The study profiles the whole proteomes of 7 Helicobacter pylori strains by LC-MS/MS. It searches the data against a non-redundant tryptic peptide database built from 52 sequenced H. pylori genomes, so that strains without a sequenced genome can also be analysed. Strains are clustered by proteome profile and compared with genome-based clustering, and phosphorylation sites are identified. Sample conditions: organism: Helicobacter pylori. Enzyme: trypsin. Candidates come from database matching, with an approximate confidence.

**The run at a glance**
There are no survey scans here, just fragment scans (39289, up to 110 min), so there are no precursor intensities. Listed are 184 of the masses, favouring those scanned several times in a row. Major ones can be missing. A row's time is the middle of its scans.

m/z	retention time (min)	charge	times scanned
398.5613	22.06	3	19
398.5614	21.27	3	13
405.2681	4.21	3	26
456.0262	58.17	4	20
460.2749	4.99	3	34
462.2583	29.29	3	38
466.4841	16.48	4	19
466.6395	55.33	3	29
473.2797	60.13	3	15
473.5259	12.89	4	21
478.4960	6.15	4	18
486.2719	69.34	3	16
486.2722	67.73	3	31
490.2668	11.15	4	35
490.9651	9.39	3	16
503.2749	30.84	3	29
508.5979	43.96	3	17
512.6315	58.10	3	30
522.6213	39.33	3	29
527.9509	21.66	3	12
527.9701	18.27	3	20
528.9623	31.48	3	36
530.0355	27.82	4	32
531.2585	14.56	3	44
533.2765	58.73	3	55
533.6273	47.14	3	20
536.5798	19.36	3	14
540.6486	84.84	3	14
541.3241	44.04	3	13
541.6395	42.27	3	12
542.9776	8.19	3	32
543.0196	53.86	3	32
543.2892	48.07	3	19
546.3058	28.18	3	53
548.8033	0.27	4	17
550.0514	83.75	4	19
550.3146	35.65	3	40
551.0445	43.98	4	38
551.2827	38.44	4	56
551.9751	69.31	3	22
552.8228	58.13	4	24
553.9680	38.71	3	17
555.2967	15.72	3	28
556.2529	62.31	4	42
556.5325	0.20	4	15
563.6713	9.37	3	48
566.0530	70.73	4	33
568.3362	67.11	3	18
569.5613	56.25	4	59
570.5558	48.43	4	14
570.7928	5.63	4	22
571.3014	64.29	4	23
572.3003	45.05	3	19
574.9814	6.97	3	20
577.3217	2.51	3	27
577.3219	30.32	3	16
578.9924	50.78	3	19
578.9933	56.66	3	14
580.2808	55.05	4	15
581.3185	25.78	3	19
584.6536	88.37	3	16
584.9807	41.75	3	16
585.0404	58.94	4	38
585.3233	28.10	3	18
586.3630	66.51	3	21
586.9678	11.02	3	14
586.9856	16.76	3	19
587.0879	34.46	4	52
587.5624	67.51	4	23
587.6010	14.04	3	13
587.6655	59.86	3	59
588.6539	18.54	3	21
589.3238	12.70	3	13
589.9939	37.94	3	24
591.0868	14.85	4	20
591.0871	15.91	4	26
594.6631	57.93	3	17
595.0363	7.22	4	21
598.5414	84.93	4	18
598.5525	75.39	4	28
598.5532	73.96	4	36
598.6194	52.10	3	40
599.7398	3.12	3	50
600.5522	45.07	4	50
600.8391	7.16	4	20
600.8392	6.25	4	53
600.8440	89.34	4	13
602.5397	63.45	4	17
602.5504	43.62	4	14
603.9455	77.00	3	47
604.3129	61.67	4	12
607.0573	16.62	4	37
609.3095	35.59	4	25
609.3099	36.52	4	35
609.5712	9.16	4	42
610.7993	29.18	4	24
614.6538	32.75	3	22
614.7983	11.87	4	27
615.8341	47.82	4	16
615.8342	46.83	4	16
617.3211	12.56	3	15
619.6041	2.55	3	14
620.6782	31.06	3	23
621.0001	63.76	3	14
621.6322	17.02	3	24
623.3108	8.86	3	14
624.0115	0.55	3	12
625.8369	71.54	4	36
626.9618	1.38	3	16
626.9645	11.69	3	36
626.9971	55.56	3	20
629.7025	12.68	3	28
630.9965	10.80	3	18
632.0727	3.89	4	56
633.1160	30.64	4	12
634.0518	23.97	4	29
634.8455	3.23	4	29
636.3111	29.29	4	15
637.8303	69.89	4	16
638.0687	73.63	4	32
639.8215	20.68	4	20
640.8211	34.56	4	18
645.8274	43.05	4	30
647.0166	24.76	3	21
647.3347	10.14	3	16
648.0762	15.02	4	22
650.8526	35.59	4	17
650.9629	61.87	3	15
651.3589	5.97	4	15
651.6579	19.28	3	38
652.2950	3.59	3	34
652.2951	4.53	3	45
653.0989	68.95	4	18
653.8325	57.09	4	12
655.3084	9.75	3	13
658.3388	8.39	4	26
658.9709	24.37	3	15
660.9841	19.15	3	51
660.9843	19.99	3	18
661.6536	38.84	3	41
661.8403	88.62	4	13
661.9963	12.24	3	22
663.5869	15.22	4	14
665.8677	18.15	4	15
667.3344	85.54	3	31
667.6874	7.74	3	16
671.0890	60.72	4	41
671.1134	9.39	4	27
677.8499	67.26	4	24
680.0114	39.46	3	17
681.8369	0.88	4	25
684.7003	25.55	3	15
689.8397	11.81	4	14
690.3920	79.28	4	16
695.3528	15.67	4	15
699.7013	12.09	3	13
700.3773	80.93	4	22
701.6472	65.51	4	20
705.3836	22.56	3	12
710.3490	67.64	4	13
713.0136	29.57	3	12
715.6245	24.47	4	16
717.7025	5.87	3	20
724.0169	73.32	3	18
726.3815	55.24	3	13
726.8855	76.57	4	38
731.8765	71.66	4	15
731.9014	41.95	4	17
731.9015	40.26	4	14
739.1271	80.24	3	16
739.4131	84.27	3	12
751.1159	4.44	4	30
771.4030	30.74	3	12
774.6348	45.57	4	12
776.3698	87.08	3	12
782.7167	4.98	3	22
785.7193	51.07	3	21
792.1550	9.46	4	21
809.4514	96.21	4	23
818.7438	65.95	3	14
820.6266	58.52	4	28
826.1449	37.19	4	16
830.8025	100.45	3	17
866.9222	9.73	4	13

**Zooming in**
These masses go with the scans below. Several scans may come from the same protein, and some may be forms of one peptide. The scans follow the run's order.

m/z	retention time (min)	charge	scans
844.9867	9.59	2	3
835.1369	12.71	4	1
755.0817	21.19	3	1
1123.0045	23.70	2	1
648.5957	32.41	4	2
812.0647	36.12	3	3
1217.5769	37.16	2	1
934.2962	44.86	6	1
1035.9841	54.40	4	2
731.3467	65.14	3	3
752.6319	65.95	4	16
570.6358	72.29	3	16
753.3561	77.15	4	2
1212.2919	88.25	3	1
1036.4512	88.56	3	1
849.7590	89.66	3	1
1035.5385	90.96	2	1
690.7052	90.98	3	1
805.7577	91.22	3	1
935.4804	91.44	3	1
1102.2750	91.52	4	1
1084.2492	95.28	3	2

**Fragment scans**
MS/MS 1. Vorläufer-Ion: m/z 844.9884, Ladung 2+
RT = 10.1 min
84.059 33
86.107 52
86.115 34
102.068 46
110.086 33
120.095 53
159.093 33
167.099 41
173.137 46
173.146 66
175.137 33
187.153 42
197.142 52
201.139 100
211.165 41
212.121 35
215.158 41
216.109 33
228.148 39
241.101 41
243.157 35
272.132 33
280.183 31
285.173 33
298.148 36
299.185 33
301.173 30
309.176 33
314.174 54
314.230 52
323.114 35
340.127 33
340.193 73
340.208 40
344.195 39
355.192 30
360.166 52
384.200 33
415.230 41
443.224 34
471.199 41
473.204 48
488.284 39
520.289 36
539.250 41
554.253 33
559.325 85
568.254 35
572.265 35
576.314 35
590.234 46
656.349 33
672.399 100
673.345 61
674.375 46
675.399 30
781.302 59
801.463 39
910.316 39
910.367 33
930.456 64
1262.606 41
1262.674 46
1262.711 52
Suggested sequence: none found

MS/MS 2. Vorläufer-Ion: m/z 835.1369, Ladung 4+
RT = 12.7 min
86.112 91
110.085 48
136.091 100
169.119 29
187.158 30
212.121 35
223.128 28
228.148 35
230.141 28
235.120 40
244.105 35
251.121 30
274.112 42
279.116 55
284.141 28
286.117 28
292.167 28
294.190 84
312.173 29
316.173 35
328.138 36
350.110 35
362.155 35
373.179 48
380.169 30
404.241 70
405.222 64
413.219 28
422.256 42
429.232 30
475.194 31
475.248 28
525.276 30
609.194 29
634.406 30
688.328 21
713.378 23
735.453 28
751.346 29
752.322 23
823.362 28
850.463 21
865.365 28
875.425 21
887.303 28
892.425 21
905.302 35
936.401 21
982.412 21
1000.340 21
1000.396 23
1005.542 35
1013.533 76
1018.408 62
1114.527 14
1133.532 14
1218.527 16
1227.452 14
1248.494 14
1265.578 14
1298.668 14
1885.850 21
Suggested sequence: GADGSSM[+15.9949]DPALVTDGESYVATGNIYDTLVQFK, 0.90
From: ABC transporter substrate-binding protein (HGK51_01530, A0ABD7CB08)
Peak annotations:
| m/z | ion |
|---|---|
| 244.105 | b_3+ |
| 294.190 | y_2+ |
| 350.110 | internal SM[+15.9949]D |
| 373.179 | internal VTDG |
| 405.222 | y_3-NH3+ |
| 422.256 | y_3+ |
| 429.232 | internal LVTD |
| 475.194 | b_6+ |
| 634.406 | y_5+ |
| 735.453 | y_6+ |
| 850.463 | y_7+ |
| 887.303 | b_10-H2O+ |
| 905.302 | b_10+ |
| 1000.396 | b_11-H2O+ |
| 1013.533 | y_8+ |
| 1018.408 | b_11+ |
| 1218.527 | b_13+ |

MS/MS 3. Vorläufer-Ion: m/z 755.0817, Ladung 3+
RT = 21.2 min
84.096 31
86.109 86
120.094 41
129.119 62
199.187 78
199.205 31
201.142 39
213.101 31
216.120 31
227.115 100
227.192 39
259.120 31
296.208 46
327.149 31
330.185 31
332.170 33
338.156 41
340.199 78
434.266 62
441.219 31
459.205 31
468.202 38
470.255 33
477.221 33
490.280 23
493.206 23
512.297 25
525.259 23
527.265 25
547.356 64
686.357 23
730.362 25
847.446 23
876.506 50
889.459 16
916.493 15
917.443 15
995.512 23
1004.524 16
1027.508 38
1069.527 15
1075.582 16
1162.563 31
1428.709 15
Suggested sequence: LLSVYSPELVSAQSELLSSLK, 0.90
From: Efflux RND transporter periplasmic adaptor subunit (RGC53_03325, A0AAW8XEQ0)
Peak annotations:
| m/z | ion |
|---|---|
| 199.187 | a_2+ |
| 296.208 | b_3-H2O+ |
| 434.266 | y_4+ |
| 547.356 | y_5+ |
| 876.506 | y_8+ |
| 889.459 | b_8+ |
| 917.443 | y_17-NH3++ |
| 1004.524 | y_9+ |
| 1075.582 | y_10+ |

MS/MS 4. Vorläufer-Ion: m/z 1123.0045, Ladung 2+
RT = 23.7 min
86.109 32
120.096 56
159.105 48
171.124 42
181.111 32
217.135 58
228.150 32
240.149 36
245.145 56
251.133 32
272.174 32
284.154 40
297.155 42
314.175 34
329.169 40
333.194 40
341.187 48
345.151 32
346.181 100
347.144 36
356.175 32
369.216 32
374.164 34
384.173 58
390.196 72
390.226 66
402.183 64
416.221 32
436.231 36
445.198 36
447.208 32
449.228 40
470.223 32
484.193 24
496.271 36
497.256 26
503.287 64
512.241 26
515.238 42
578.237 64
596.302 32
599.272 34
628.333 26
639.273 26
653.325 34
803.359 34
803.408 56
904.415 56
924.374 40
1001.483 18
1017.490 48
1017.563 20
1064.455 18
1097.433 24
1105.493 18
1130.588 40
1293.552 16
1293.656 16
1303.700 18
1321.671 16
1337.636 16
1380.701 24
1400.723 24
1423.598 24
Suggested sequence: TPFMSDWSYLITGGGEIGGEK, 0.90
From: Lipopolysaccharide biosynthesis protein (NCTC13094_00884, A0A377RRI9)
Peak annotations:
| m/z | ion |
|---|---|
| 346.181 | b_3+ |
| 390.196 | y_4+ |
| 503.287 | y_5+ |
| 803.408 | y_9+ |
| 904.415 | y_10+ |
| 1017.490 | y_11+ |
| 1097.433 | b_9-H2O+ |
| 1130.588 | y_12+ |
| 1293.656 | y_13+ |
| 1380.701 | y_14+ |

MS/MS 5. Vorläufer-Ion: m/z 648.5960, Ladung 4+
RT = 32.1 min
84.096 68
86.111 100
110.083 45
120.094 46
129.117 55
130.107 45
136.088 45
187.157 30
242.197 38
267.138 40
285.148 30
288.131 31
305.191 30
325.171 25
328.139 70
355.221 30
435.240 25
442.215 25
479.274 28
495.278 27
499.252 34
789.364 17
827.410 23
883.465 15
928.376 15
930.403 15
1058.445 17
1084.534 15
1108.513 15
Suggested sequence: no peptide assigned

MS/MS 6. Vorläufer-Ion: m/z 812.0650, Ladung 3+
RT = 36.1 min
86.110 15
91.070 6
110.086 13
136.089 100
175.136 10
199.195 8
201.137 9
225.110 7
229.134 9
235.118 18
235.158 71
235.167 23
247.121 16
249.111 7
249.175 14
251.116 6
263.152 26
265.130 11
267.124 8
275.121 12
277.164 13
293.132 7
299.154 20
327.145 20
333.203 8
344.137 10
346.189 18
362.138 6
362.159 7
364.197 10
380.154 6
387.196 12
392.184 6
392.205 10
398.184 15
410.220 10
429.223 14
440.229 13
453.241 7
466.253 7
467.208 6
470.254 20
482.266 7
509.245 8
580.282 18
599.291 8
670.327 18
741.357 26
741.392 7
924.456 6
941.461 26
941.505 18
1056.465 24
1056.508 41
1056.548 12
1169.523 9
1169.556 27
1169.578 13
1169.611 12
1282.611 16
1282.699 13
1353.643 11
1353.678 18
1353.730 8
Suggested sequence: YVEYSLYYALIDSLAAEHSAR, 0.99
From: ATP synthase gamma chain (atpG, P56082)
Peak annotations:
| m/z | ion |
|---|---|
| 229.134 | y_2-NH3+ |
| 327.145 | y_6-NH3++ |
| 364.197 | a_3+ |
| 392.184 | b_3+ |
| 470.254 | y_4+ |
| 599.291 | y_5+ |
| 670.327 | y_6+ |
| 741.357 | y_7+ |
| 924.456 | y_9-NH3+ |
| 941.461 | y_9+ |
| 1056.508 | y_10+ |
| 1169.578 | y_11+ |
| 1282.699 | y_12+ |
| 1353.730 | y_13+ |

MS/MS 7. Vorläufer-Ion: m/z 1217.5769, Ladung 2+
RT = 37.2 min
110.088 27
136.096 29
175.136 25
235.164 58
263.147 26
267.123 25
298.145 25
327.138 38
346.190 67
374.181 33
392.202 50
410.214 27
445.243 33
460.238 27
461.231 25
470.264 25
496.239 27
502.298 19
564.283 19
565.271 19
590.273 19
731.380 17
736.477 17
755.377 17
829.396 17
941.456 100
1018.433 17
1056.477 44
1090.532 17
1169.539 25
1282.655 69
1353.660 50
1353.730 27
Same neutral mass as scan 6, at another charge. Recurring here: that scan's y_4+, y_9+ and y_13+.
Suggested sequence: YVEYSLYYALIDSLAAEHSAR, 0.90
From: ATP synthase gamma chain (atpG, P56082)
Peak annotations:
| m/z | ion |
|---|---|
| 263.147 | b_2+ |
| 374.181 | b_3-H2O+ |
| 392.202 | b_3+ |
| 470.264 | y_4+ |
| 755.377 | b_6+ |
| 941.456 | y_9+ |
| 1056.477 | y_10+ |
| 1282.655 | y_12+ |
| 1353.730 | y_13+ |

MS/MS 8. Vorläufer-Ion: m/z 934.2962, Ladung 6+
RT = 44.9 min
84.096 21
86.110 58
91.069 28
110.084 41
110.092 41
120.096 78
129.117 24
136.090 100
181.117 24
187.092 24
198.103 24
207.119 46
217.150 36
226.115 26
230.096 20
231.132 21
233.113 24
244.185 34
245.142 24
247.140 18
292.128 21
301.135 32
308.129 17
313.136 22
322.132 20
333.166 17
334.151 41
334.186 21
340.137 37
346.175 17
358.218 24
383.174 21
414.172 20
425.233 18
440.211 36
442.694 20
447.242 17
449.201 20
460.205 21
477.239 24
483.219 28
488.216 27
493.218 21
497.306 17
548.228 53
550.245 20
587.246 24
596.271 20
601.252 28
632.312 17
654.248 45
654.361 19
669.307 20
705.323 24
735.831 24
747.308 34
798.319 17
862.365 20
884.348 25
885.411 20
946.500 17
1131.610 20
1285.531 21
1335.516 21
Suggested sequence: no confident match

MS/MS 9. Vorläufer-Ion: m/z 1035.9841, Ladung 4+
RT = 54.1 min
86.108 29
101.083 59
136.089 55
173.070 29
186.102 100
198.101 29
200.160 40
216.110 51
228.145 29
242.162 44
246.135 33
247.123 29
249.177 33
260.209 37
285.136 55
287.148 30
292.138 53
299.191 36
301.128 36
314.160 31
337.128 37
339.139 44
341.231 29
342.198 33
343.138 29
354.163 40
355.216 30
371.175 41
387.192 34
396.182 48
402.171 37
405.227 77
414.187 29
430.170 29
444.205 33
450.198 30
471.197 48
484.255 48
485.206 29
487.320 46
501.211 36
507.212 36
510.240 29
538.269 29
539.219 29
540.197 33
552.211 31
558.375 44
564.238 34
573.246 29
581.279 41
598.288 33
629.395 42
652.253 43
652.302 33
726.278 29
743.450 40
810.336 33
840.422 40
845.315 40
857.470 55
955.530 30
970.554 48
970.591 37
Suggested sequence: unknown

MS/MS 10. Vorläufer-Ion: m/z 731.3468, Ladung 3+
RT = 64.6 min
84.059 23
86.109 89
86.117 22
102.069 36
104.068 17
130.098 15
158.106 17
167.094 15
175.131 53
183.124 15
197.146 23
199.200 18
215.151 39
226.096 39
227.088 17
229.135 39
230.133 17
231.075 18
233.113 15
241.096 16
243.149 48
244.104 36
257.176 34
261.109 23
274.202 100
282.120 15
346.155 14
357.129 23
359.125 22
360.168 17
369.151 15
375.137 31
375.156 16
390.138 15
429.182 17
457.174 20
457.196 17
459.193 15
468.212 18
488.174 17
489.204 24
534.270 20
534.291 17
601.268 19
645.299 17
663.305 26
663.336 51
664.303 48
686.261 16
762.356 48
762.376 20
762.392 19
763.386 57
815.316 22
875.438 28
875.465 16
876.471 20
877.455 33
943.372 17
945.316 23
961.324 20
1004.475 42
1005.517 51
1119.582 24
Suggested sequence: QDMVDDQELLELVEMEVR with an M+1 precursor, 0.90
From: Elongation factor Tu (tuf, P56003)
Peak annotations:
| m/z | ion |
|---|---|
| 357.129 | b_3-H2O+ |
| 375.137 | b_3+ |
| 457.174 | b_4-NH3+ |
| 534.270 | y_4+ |
| 645.299 | y_5-H2O+ |
| 663.305 | y_5+ |
| 664.303 | y_5+ isotope |
| 686.261 | b_6-H2O+ |
| 762.376 | y_6+ |
| 763.386 | y_6+ isotope |
| 815.316 | b_7-NH3+ |
| 875.465 | y_7+ |
| 876.471 | y_7+ isotope |
| 943.372 | b_8-H2O+ |
| 961.324 | b_8+ |
| 1004.475 | y_8+ |

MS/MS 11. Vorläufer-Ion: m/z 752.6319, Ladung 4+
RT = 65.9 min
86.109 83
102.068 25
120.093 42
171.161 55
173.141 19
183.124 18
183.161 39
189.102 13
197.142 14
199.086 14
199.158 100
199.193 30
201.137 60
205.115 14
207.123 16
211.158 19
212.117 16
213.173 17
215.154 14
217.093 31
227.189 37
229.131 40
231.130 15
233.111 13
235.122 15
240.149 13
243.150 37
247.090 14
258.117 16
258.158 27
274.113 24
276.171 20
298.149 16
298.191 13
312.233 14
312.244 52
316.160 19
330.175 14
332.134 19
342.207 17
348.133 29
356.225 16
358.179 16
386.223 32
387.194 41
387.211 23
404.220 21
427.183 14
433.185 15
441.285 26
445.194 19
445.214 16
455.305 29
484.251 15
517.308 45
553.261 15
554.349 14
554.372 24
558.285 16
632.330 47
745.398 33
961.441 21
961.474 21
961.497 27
Suggested sequence: unassigned

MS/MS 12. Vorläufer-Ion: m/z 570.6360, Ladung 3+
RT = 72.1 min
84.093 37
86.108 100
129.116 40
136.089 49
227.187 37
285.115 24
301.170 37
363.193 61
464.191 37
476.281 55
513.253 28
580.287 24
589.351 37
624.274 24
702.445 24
Suggested sequence: QMVSRYENILIDTK, 0.90 or MTAQLDNAYILLTDK, 0.05
From: Chromosome partitioning protein ParA (BB451_03430, A0AB73RE10)
Peak annotations, taking the likeliest candidate:
| m/z | ion |
|---|---|
| 129.116 | Imm-R |
| 363.193 | y_3+ |
| 476.281 | y_4+ |
| 589.351 | y_5+ |
| 702.445 | y_6+ |

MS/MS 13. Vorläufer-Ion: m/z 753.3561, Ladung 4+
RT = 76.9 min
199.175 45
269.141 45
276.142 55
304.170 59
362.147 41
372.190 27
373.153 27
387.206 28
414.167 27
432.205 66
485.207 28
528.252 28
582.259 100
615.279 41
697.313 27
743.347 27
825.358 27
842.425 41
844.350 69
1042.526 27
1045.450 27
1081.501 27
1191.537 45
Suggested sequence: SLYHNQVLSGFAGSTADAFSLFDMFER, 0.90
From: ATP-dependent protease subunit HslV (hslV, Q9ZLW2)
Peak annotations:
| m/z | ion |
|---|---|
| 304.170 | y_2+ |
| 372.190 | b_6++ |
| 414.167 | y_6-NH3++ |
| 528.252 | internal LYHN |
| 582.259 | y_4+ |
| 615.279 | b_5+ |
| 697.313 | y_5+ |
| 743.347 | b_6+ |
| 825.358 | b_7-NH3+ |
| 842.425 | b_7+ |
| 844.350 | y_6+ |
| 1042.526 | b_9+ |
| 1081.501 | b_10-H2O+ |
| 1191.537 | y_9+ |

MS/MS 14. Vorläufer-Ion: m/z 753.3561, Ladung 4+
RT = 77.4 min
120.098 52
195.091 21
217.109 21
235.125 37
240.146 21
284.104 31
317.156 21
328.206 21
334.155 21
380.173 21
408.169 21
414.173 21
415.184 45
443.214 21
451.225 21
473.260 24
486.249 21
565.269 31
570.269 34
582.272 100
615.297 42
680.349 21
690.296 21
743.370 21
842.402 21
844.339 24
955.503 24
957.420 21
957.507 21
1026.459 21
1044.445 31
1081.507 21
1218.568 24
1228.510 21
Suggested sequence: SLYHNQVLSGFAGSTADAFSLFDMFER, 0.90
From: ATP-dependent protease subunit HslV (hslV, Q9ZLW2)
Peak annotations:
| m/z | ion |
|---|---|
| 217.109 | y_3-H2O++ |
| 414.173 | y_6-NH3++ |
| 451.225 | y_3+ |
| 582.272 | y_4+ |
| 615.297 | b_5+ |
| 743.370 | b_6+ |
| 842.402 | b_7+ |
| 844.339 | y_6+ |
| 955.503 | b_8+ |
| 957.420 | y_7+ |
| 1026.459 | y_8-H2O+ |
| 1044.445 | y_8+ |
| 1081.507 | b_10-H2O+ |

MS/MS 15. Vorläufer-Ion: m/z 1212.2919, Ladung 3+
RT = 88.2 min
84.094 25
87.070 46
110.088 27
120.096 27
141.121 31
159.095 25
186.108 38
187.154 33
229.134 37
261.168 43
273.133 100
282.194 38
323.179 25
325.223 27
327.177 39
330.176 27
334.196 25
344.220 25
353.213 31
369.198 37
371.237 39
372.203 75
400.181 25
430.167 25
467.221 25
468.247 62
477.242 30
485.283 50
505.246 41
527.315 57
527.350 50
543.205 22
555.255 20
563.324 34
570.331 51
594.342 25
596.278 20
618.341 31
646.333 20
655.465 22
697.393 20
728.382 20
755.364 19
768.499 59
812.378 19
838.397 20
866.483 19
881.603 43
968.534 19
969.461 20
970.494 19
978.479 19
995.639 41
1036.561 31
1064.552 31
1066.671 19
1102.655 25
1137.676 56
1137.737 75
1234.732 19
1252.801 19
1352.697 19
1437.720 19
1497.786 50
Suggested sequence: SANVILFIDEIHTIVGAGASEGGMDAANILKPALAR, 0.90
From: Chaperone protein ClpB (clpB, P71404)
Peak annotations:
| m/z | ion |
|---|---|
| 229.134 | y_2-NH3+ |
| 353.213 | internal PALA |
| 468.247 | b_5-NH3+ |
| 485.283 | b_5+ |
| 527.315 | y_5+ |
| 618.341 | y_12-NH3++ |
| 728.382 | b_7-NH3+ |
| 768.499 | y_7+ |
| 881.603 | y_8+ |
| 995.639 | y_9+ |
| 1066.671 | y_10+ |
| 1137.737 | y_11+ |
| 1234.732 | y_12-H2O+ |
| 1352.697 | b_12+ |
| 1497.786 | y_15+ |

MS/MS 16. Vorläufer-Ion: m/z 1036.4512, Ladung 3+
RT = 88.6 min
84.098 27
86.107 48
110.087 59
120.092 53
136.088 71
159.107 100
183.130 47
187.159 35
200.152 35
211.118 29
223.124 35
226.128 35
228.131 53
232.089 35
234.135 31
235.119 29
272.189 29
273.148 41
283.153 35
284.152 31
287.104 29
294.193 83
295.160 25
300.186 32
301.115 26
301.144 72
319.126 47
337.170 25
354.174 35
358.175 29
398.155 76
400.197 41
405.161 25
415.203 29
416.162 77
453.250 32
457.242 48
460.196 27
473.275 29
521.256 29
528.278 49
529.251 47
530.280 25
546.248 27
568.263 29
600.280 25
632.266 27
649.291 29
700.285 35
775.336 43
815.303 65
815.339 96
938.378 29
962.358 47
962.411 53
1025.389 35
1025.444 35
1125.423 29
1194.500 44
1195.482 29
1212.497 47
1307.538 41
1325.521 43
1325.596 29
Suggested sequence: HYDLGNDFYSIWLDETLSYSC[+57.0215]AYFK, 0.99
From: Cyclopropane fatty acid synthase (cfaS, A0AAW8XGQ5)
Peak annotations:
| m/z | ion |
|---|---|
| 287.104 | internal GND |
| 398.155 | b_3-H2O+ |
| 415.203 | internal WLD |
| 416.162 | b_3+ |
| 457.242 | y_3+ |
| 528.278 | y_4+ |
| 529.251 | b_4+ |
| 568.263 | b_5-H2O+ |
| 700.285 | b_6+ |
| 775.336 | y_6+ |
| 815.339 | b_7+ |
| 938.378 | y_7+ |
| 962.411 | b_8+ |
| 1025.444 | y_8+ |
| 1125.423 | b_9+ |
| 1194.500 | b_10-H2O+ |
| 1195.482 | b_10-NH3+ |
| 1212.497 | b_10+ |
| 1307.538 | b_11-H2O+ |
| 1325.596 | b_11+ |

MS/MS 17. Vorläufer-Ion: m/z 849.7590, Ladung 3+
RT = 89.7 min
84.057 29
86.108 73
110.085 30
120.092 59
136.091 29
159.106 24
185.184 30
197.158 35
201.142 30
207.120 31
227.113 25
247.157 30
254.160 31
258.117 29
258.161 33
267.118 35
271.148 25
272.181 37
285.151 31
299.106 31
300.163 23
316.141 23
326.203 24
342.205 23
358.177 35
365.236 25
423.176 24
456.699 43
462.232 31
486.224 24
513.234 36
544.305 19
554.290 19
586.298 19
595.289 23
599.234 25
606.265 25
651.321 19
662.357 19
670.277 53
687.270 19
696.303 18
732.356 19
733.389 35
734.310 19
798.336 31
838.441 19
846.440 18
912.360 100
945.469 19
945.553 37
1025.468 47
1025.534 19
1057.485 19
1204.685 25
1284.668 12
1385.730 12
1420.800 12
Suggested sequence: M[+15.9949]QEHGAQNILMSFVVLASLWEK, 0.90
From: Proline--tRNA ligase (proS, P56124)
Peak annotations:
| m/z | ion |
|---|---|
| 456.699 | b_8++ |
| 462.232 | y_3+ |
| 513.234 | b_9++ |
| 599.234 | b_5+ |
| 606.265 | b_6-CH4SO+ |
| 662.357 | y_5+ |
| 670.277 | b_6+ |
| 733.389 | y_6+ |
| 798.336 | b_7+ |
| 846.440 | y_7+ |
| 912.360 | b_8+ |
| 945.553 | y_8+ |
| 1025.468 | b_9+ |

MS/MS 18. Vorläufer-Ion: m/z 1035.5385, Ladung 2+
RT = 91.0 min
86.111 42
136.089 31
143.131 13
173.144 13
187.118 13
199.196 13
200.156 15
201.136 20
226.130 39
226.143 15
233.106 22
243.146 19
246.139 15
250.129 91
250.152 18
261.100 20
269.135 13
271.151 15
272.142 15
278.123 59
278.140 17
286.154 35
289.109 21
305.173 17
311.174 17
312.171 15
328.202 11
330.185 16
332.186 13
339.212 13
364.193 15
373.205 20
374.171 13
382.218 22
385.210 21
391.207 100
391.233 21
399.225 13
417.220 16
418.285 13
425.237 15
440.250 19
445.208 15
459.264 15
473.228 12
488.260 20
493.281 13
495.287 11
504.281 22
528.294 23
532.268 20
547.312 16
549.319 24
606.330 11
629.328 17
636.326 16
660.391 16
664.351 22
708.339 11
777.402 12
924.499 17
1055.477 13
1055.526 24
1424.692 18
Suggested sequence: NYLIAAGAC[+57.0215]LYSLLESIAK, 0.45 or NYLIAAGAC[+57.0215]IYSLLESIAK, 0.45
From: Glycosyl transferase family 8 (HPATCC43504_01262, A0AAD1DCA6)
Peak annotations, taking the likeliest candidate:
| m/z | ion |
|---|---|
| 278.123 | b_2+ |
| 374.171 | b_3-NH3+ |
| 391.207 | b_3+ |
| 504.281 | b_4+ |
| 547.312 | y_5+ |
| 629.328 | b_6-NH3+ |
| 660.391 | y_6+ |
| 1424.692 | y_13+ |

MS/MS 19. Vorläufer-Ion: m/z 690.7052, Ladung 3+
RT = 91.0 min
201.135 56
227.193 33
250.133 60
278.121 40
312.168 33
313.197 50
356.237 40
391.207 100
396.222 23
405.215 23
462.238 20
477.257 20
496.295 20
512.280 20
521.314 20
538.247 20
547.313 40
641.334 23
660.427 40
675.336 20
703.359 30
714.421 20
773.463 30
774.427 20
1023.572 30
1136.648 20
Suggested sequence: NYLIAAGAC[+57.0215]LYSLLESIAK, 0.45 or NYLIAAGAC[+57.0215]IYSLLESIAK, 0.45
From: Glycosyl transferase family 8 (HPATCC43504_01262, A0AAD1DCA6)
Peak annotations, taking the likeliest candidate:
| m/z | ion |
|---|---|
| 278.121 | b_2+ |
| 391.207 | b_3+ |
| 512.280 | y_9++ |
| 547.313 | y_5+ |
| 675.336 | y_12-H2O++ |
| 703.359 | b_7+ |
| 773.463 | y_7+ |
| 774.427 | b_8+ |
| 1023.572 | y_9+ |
| 1136.648 | y_10+ |

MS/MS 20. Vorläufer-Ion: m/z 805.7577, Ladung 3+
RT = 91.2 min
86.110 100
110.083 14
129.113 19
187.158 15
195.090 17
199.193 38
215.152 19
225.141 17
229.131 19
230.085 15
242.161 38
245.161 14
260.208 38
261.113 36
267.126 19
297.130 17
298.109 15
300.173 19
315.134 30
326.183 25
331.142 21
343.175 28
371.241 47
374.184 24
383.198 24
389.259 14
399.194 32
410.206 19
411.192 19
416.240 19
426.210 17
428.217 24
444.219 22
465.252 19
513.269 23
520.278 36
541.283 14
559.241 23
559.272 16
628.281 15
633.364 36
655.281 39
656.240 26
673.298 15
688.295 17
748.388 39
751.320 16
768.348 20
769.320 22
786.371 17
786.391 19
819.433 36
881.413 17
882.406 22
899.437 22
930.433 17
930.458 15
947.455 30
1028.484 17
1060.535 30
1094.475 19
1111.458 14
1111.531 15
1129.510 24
Suggested sequence: TGDGIDNLLETILIQADIMELK, 0.99
From: a variant or close relative of Translation initiation factor IF-2 (infB, P55972)
Peak annotations:
| m/z | ion |
|---|---|
| 315.134 | internal QAD |
| 371.241 | y_3-H2O+ |
| 410.206 | y_7++ |
| 426.210 | b_5-H2O+ |
| 428.217 | internal IQAD |
| 444.219 | b_5+ |
| 465.252 | y_8-H2O++ |
| 520.278 | y_4+ |
| 559.241 | b_6+ |
| 633.364 | y_5+ |
| 655.281 | b_7-H2O+ |
| 656.240 | b_7-NH3+ |
| 673.298 | b_7+ |
| 748.388 | y_6+ |
| 768.348 | b_8-H2O+ |
| 769.320 | b_8-NH3+ |
| 786.371 | b_8+ |
| 819.433 | y_7+ |
| 881.413 | b_9-H2O+ |
| 882.406 | b_9-NH3+ |
| 899.437 | b_9+ |
| 930.458 | y_8-NH3+ |
| 947.455 | y_8+ |
| 1028.484 | b_10+ |
| 1060.535 | y_9+ |
| 1111.531 | b_11-H2O+ |
| 1129.510 | b_11+ |

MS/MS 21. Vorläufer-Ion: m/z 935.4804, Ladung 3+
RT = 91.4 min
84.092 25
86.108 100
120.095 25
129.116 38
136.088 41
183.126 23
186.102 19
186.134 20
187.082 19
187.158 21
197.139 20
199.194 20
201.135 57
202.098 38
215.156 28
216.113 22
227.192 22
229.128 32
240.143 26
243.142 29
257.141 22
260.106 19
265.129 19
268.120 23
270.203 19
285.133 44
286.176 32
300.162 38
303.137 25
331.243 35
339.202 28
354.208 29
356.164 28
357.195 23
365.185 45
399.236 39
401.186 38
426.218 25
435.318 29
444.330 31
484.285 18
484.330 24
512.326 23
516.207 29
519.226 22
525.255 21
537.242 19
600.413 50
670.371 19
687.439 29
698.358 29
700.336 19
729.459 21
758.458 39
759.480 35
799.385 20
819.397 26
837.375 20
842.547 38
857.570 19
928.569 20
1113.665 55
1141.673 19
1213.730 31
Suggested sequence: SNTAYSNVEAILDGDIDAILEGVLIAK, 0.90
From: Peptide chain release factor 2 (prfB, P55999)
Peak annotations:
| m/z | ion |
|---|---|
| 285.133 | b_3-H2O+ |
| 303.137 | b_3+ |
| 331.243 | y_3+ |
| 356.164 | b_4-H2O+ |
| 444.330 | y_4+ |
| 519.226 | b_5-H2O+ |
| 537.242 | b_5+ |
| 600.413 | y_6+ |
| 729.459 | y_7+ |
| 819.397 | b_8-H2O+ |
| 837.375 | b_8+ |
| 842.547 | y_8+ |
| 1141.673 | y_11+ |

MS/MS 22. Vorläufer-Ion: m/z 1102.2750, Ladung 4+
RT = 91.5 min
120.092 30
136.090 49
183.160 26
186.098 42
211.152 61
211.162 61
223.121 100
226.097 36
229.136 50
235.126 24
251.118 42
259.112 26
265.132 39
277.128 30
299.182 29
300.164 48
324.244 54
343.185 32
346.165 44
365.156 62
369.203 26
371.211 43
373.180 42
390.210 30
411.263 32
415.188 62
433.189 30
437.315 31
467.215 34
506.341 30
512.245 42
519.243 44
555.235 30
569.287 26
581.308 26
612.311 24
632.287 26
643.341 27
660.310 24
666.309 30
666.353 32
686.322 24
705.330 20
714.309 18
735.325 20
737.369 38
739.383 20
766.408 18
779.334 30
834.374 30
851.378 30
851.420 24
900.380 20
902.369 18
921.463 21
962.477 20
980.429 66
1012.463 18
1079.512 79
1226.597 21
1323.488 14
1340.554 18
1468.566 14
Suggested sequence: SYNLPLLISLENSFEALNSGELAYELGQNFVENAFENTR, 0.60
From: Probable dihydroorotase-like protein (pyrC', O25045), if the peptide is right
Peak annotations:
| m/z | ion |
|---|---|
| 251.118 | y_4-H2O++ |
| 365.156 | b_3+ |
| 373.180 | y_3-NH3+ |
| 390.210 | y_3+ |
| 437.315 | internal LPLL |
| 519.243 | y_4+ |
| 666.309 | y_5+ |
| 737.369 | y_6+ |
| 834.374 | y_7-NH3+ |
| 851.420 | y_7+ |
| 980.429 | y_8+ |
| 1079.512 | y_9+ |
| 1226.597 | y_10+ |

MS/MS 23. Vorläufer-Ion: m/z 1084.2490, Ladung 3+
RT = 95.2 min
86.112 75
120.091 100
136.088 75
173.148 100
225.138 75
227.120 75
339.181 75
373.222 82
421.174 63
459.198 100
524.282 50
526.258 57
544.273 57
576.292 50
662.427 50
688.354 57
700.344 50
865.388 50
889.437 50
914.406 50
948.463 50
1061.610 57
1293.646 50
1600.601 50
Suggested sequence: unknown

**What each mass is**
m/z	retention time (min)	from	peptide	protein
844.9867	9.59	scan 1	unassigned	-
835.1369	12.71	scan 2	GADGSSM[+15.9949]DPALVTDGESYVATGNIYDTLVQFK	ABC transporter substrate-binding protein (A0ABD7CB08)
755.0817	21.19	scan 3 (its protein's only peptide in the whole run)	LLSVYSPELVSAQSELLSSLK	Efflux RND transporter periplasmic adaptor subunit (A0AAW8XEQ0) (rests on one peptide)
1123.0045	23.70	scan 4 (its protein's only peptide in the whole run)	TPFMSDWSYLITGGGEIGGEK	Lipopolysaccharide biosynthesis protein (A0A377RRI9) (rests on one peptide)
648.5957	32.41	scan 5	unassigned	-
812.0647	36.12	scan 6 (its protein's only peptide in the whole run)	YVEYSLYYALIDSLAAEHSAR	atpG (rests on one peptide)
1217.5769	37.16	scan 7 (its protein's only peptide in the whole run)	YVEYSLYYALIDSLAAEHSAR	atpG (rests on one peptide)
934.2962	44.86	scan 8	unassigned	-
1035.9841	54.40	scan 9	unassigned	-
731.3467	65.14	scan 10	QDMVDDQELLELVEMEVR with an M+1 precursor	tuf
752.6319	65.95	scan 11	unassigned	-
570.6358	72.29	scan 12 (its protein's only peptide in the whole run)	QMVSRYENILIDTK	Chromosome partitioning protein ParA (A0AB73RE10) (rests on one peptide)
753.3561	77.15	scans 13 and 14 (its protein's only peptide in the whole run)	SLYHNQVLSGFAGSTADAFSLFDMFER	hslV (rests on one peptide)
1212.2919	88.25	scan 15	SANVILFIDEIHTIVGAGASEGGMDAANILKPALAR	clpB
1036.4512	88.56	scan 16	HYDLGNDFYSIWLDETLSYSC[+57.0215]AYFK	cfaS
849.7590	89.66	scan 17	M[+15.9949]QEHGAQNILMSFVVLASLWEK	proS
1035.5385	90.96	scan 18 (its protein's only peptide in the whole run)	NYLIAAGAC[+57.0215]LYSLLESIAK (I or L uncertain)	Glycosyl transferase family 8 (A0AAD1DCA6) (rests on one peptide)
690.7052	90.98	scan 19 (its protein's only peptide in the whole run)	NYLIAAGAC[+57.0215]LYSLLESIAK (I or L uncertain)	Glycosyl transferase family 8 (A0AAD1DCA6) (rests on one peptide)
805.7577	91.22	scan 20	TGDGIDNLLETILIQADIMELK	a variant or close relative of infB
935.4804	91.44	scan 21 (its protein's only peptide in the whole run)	SNTAYSNVEAILDGDIDAILEGVLIAK	prfB (rests on one peptide)
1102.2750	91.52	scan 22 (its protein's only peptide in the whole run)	SYNLPLLISLENSFEALNSGELAYELGQNFVENAFENTR (uncertain)	pyrC', if the peptide is right (rests on one peptide)
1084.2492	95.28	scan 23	unassigned	-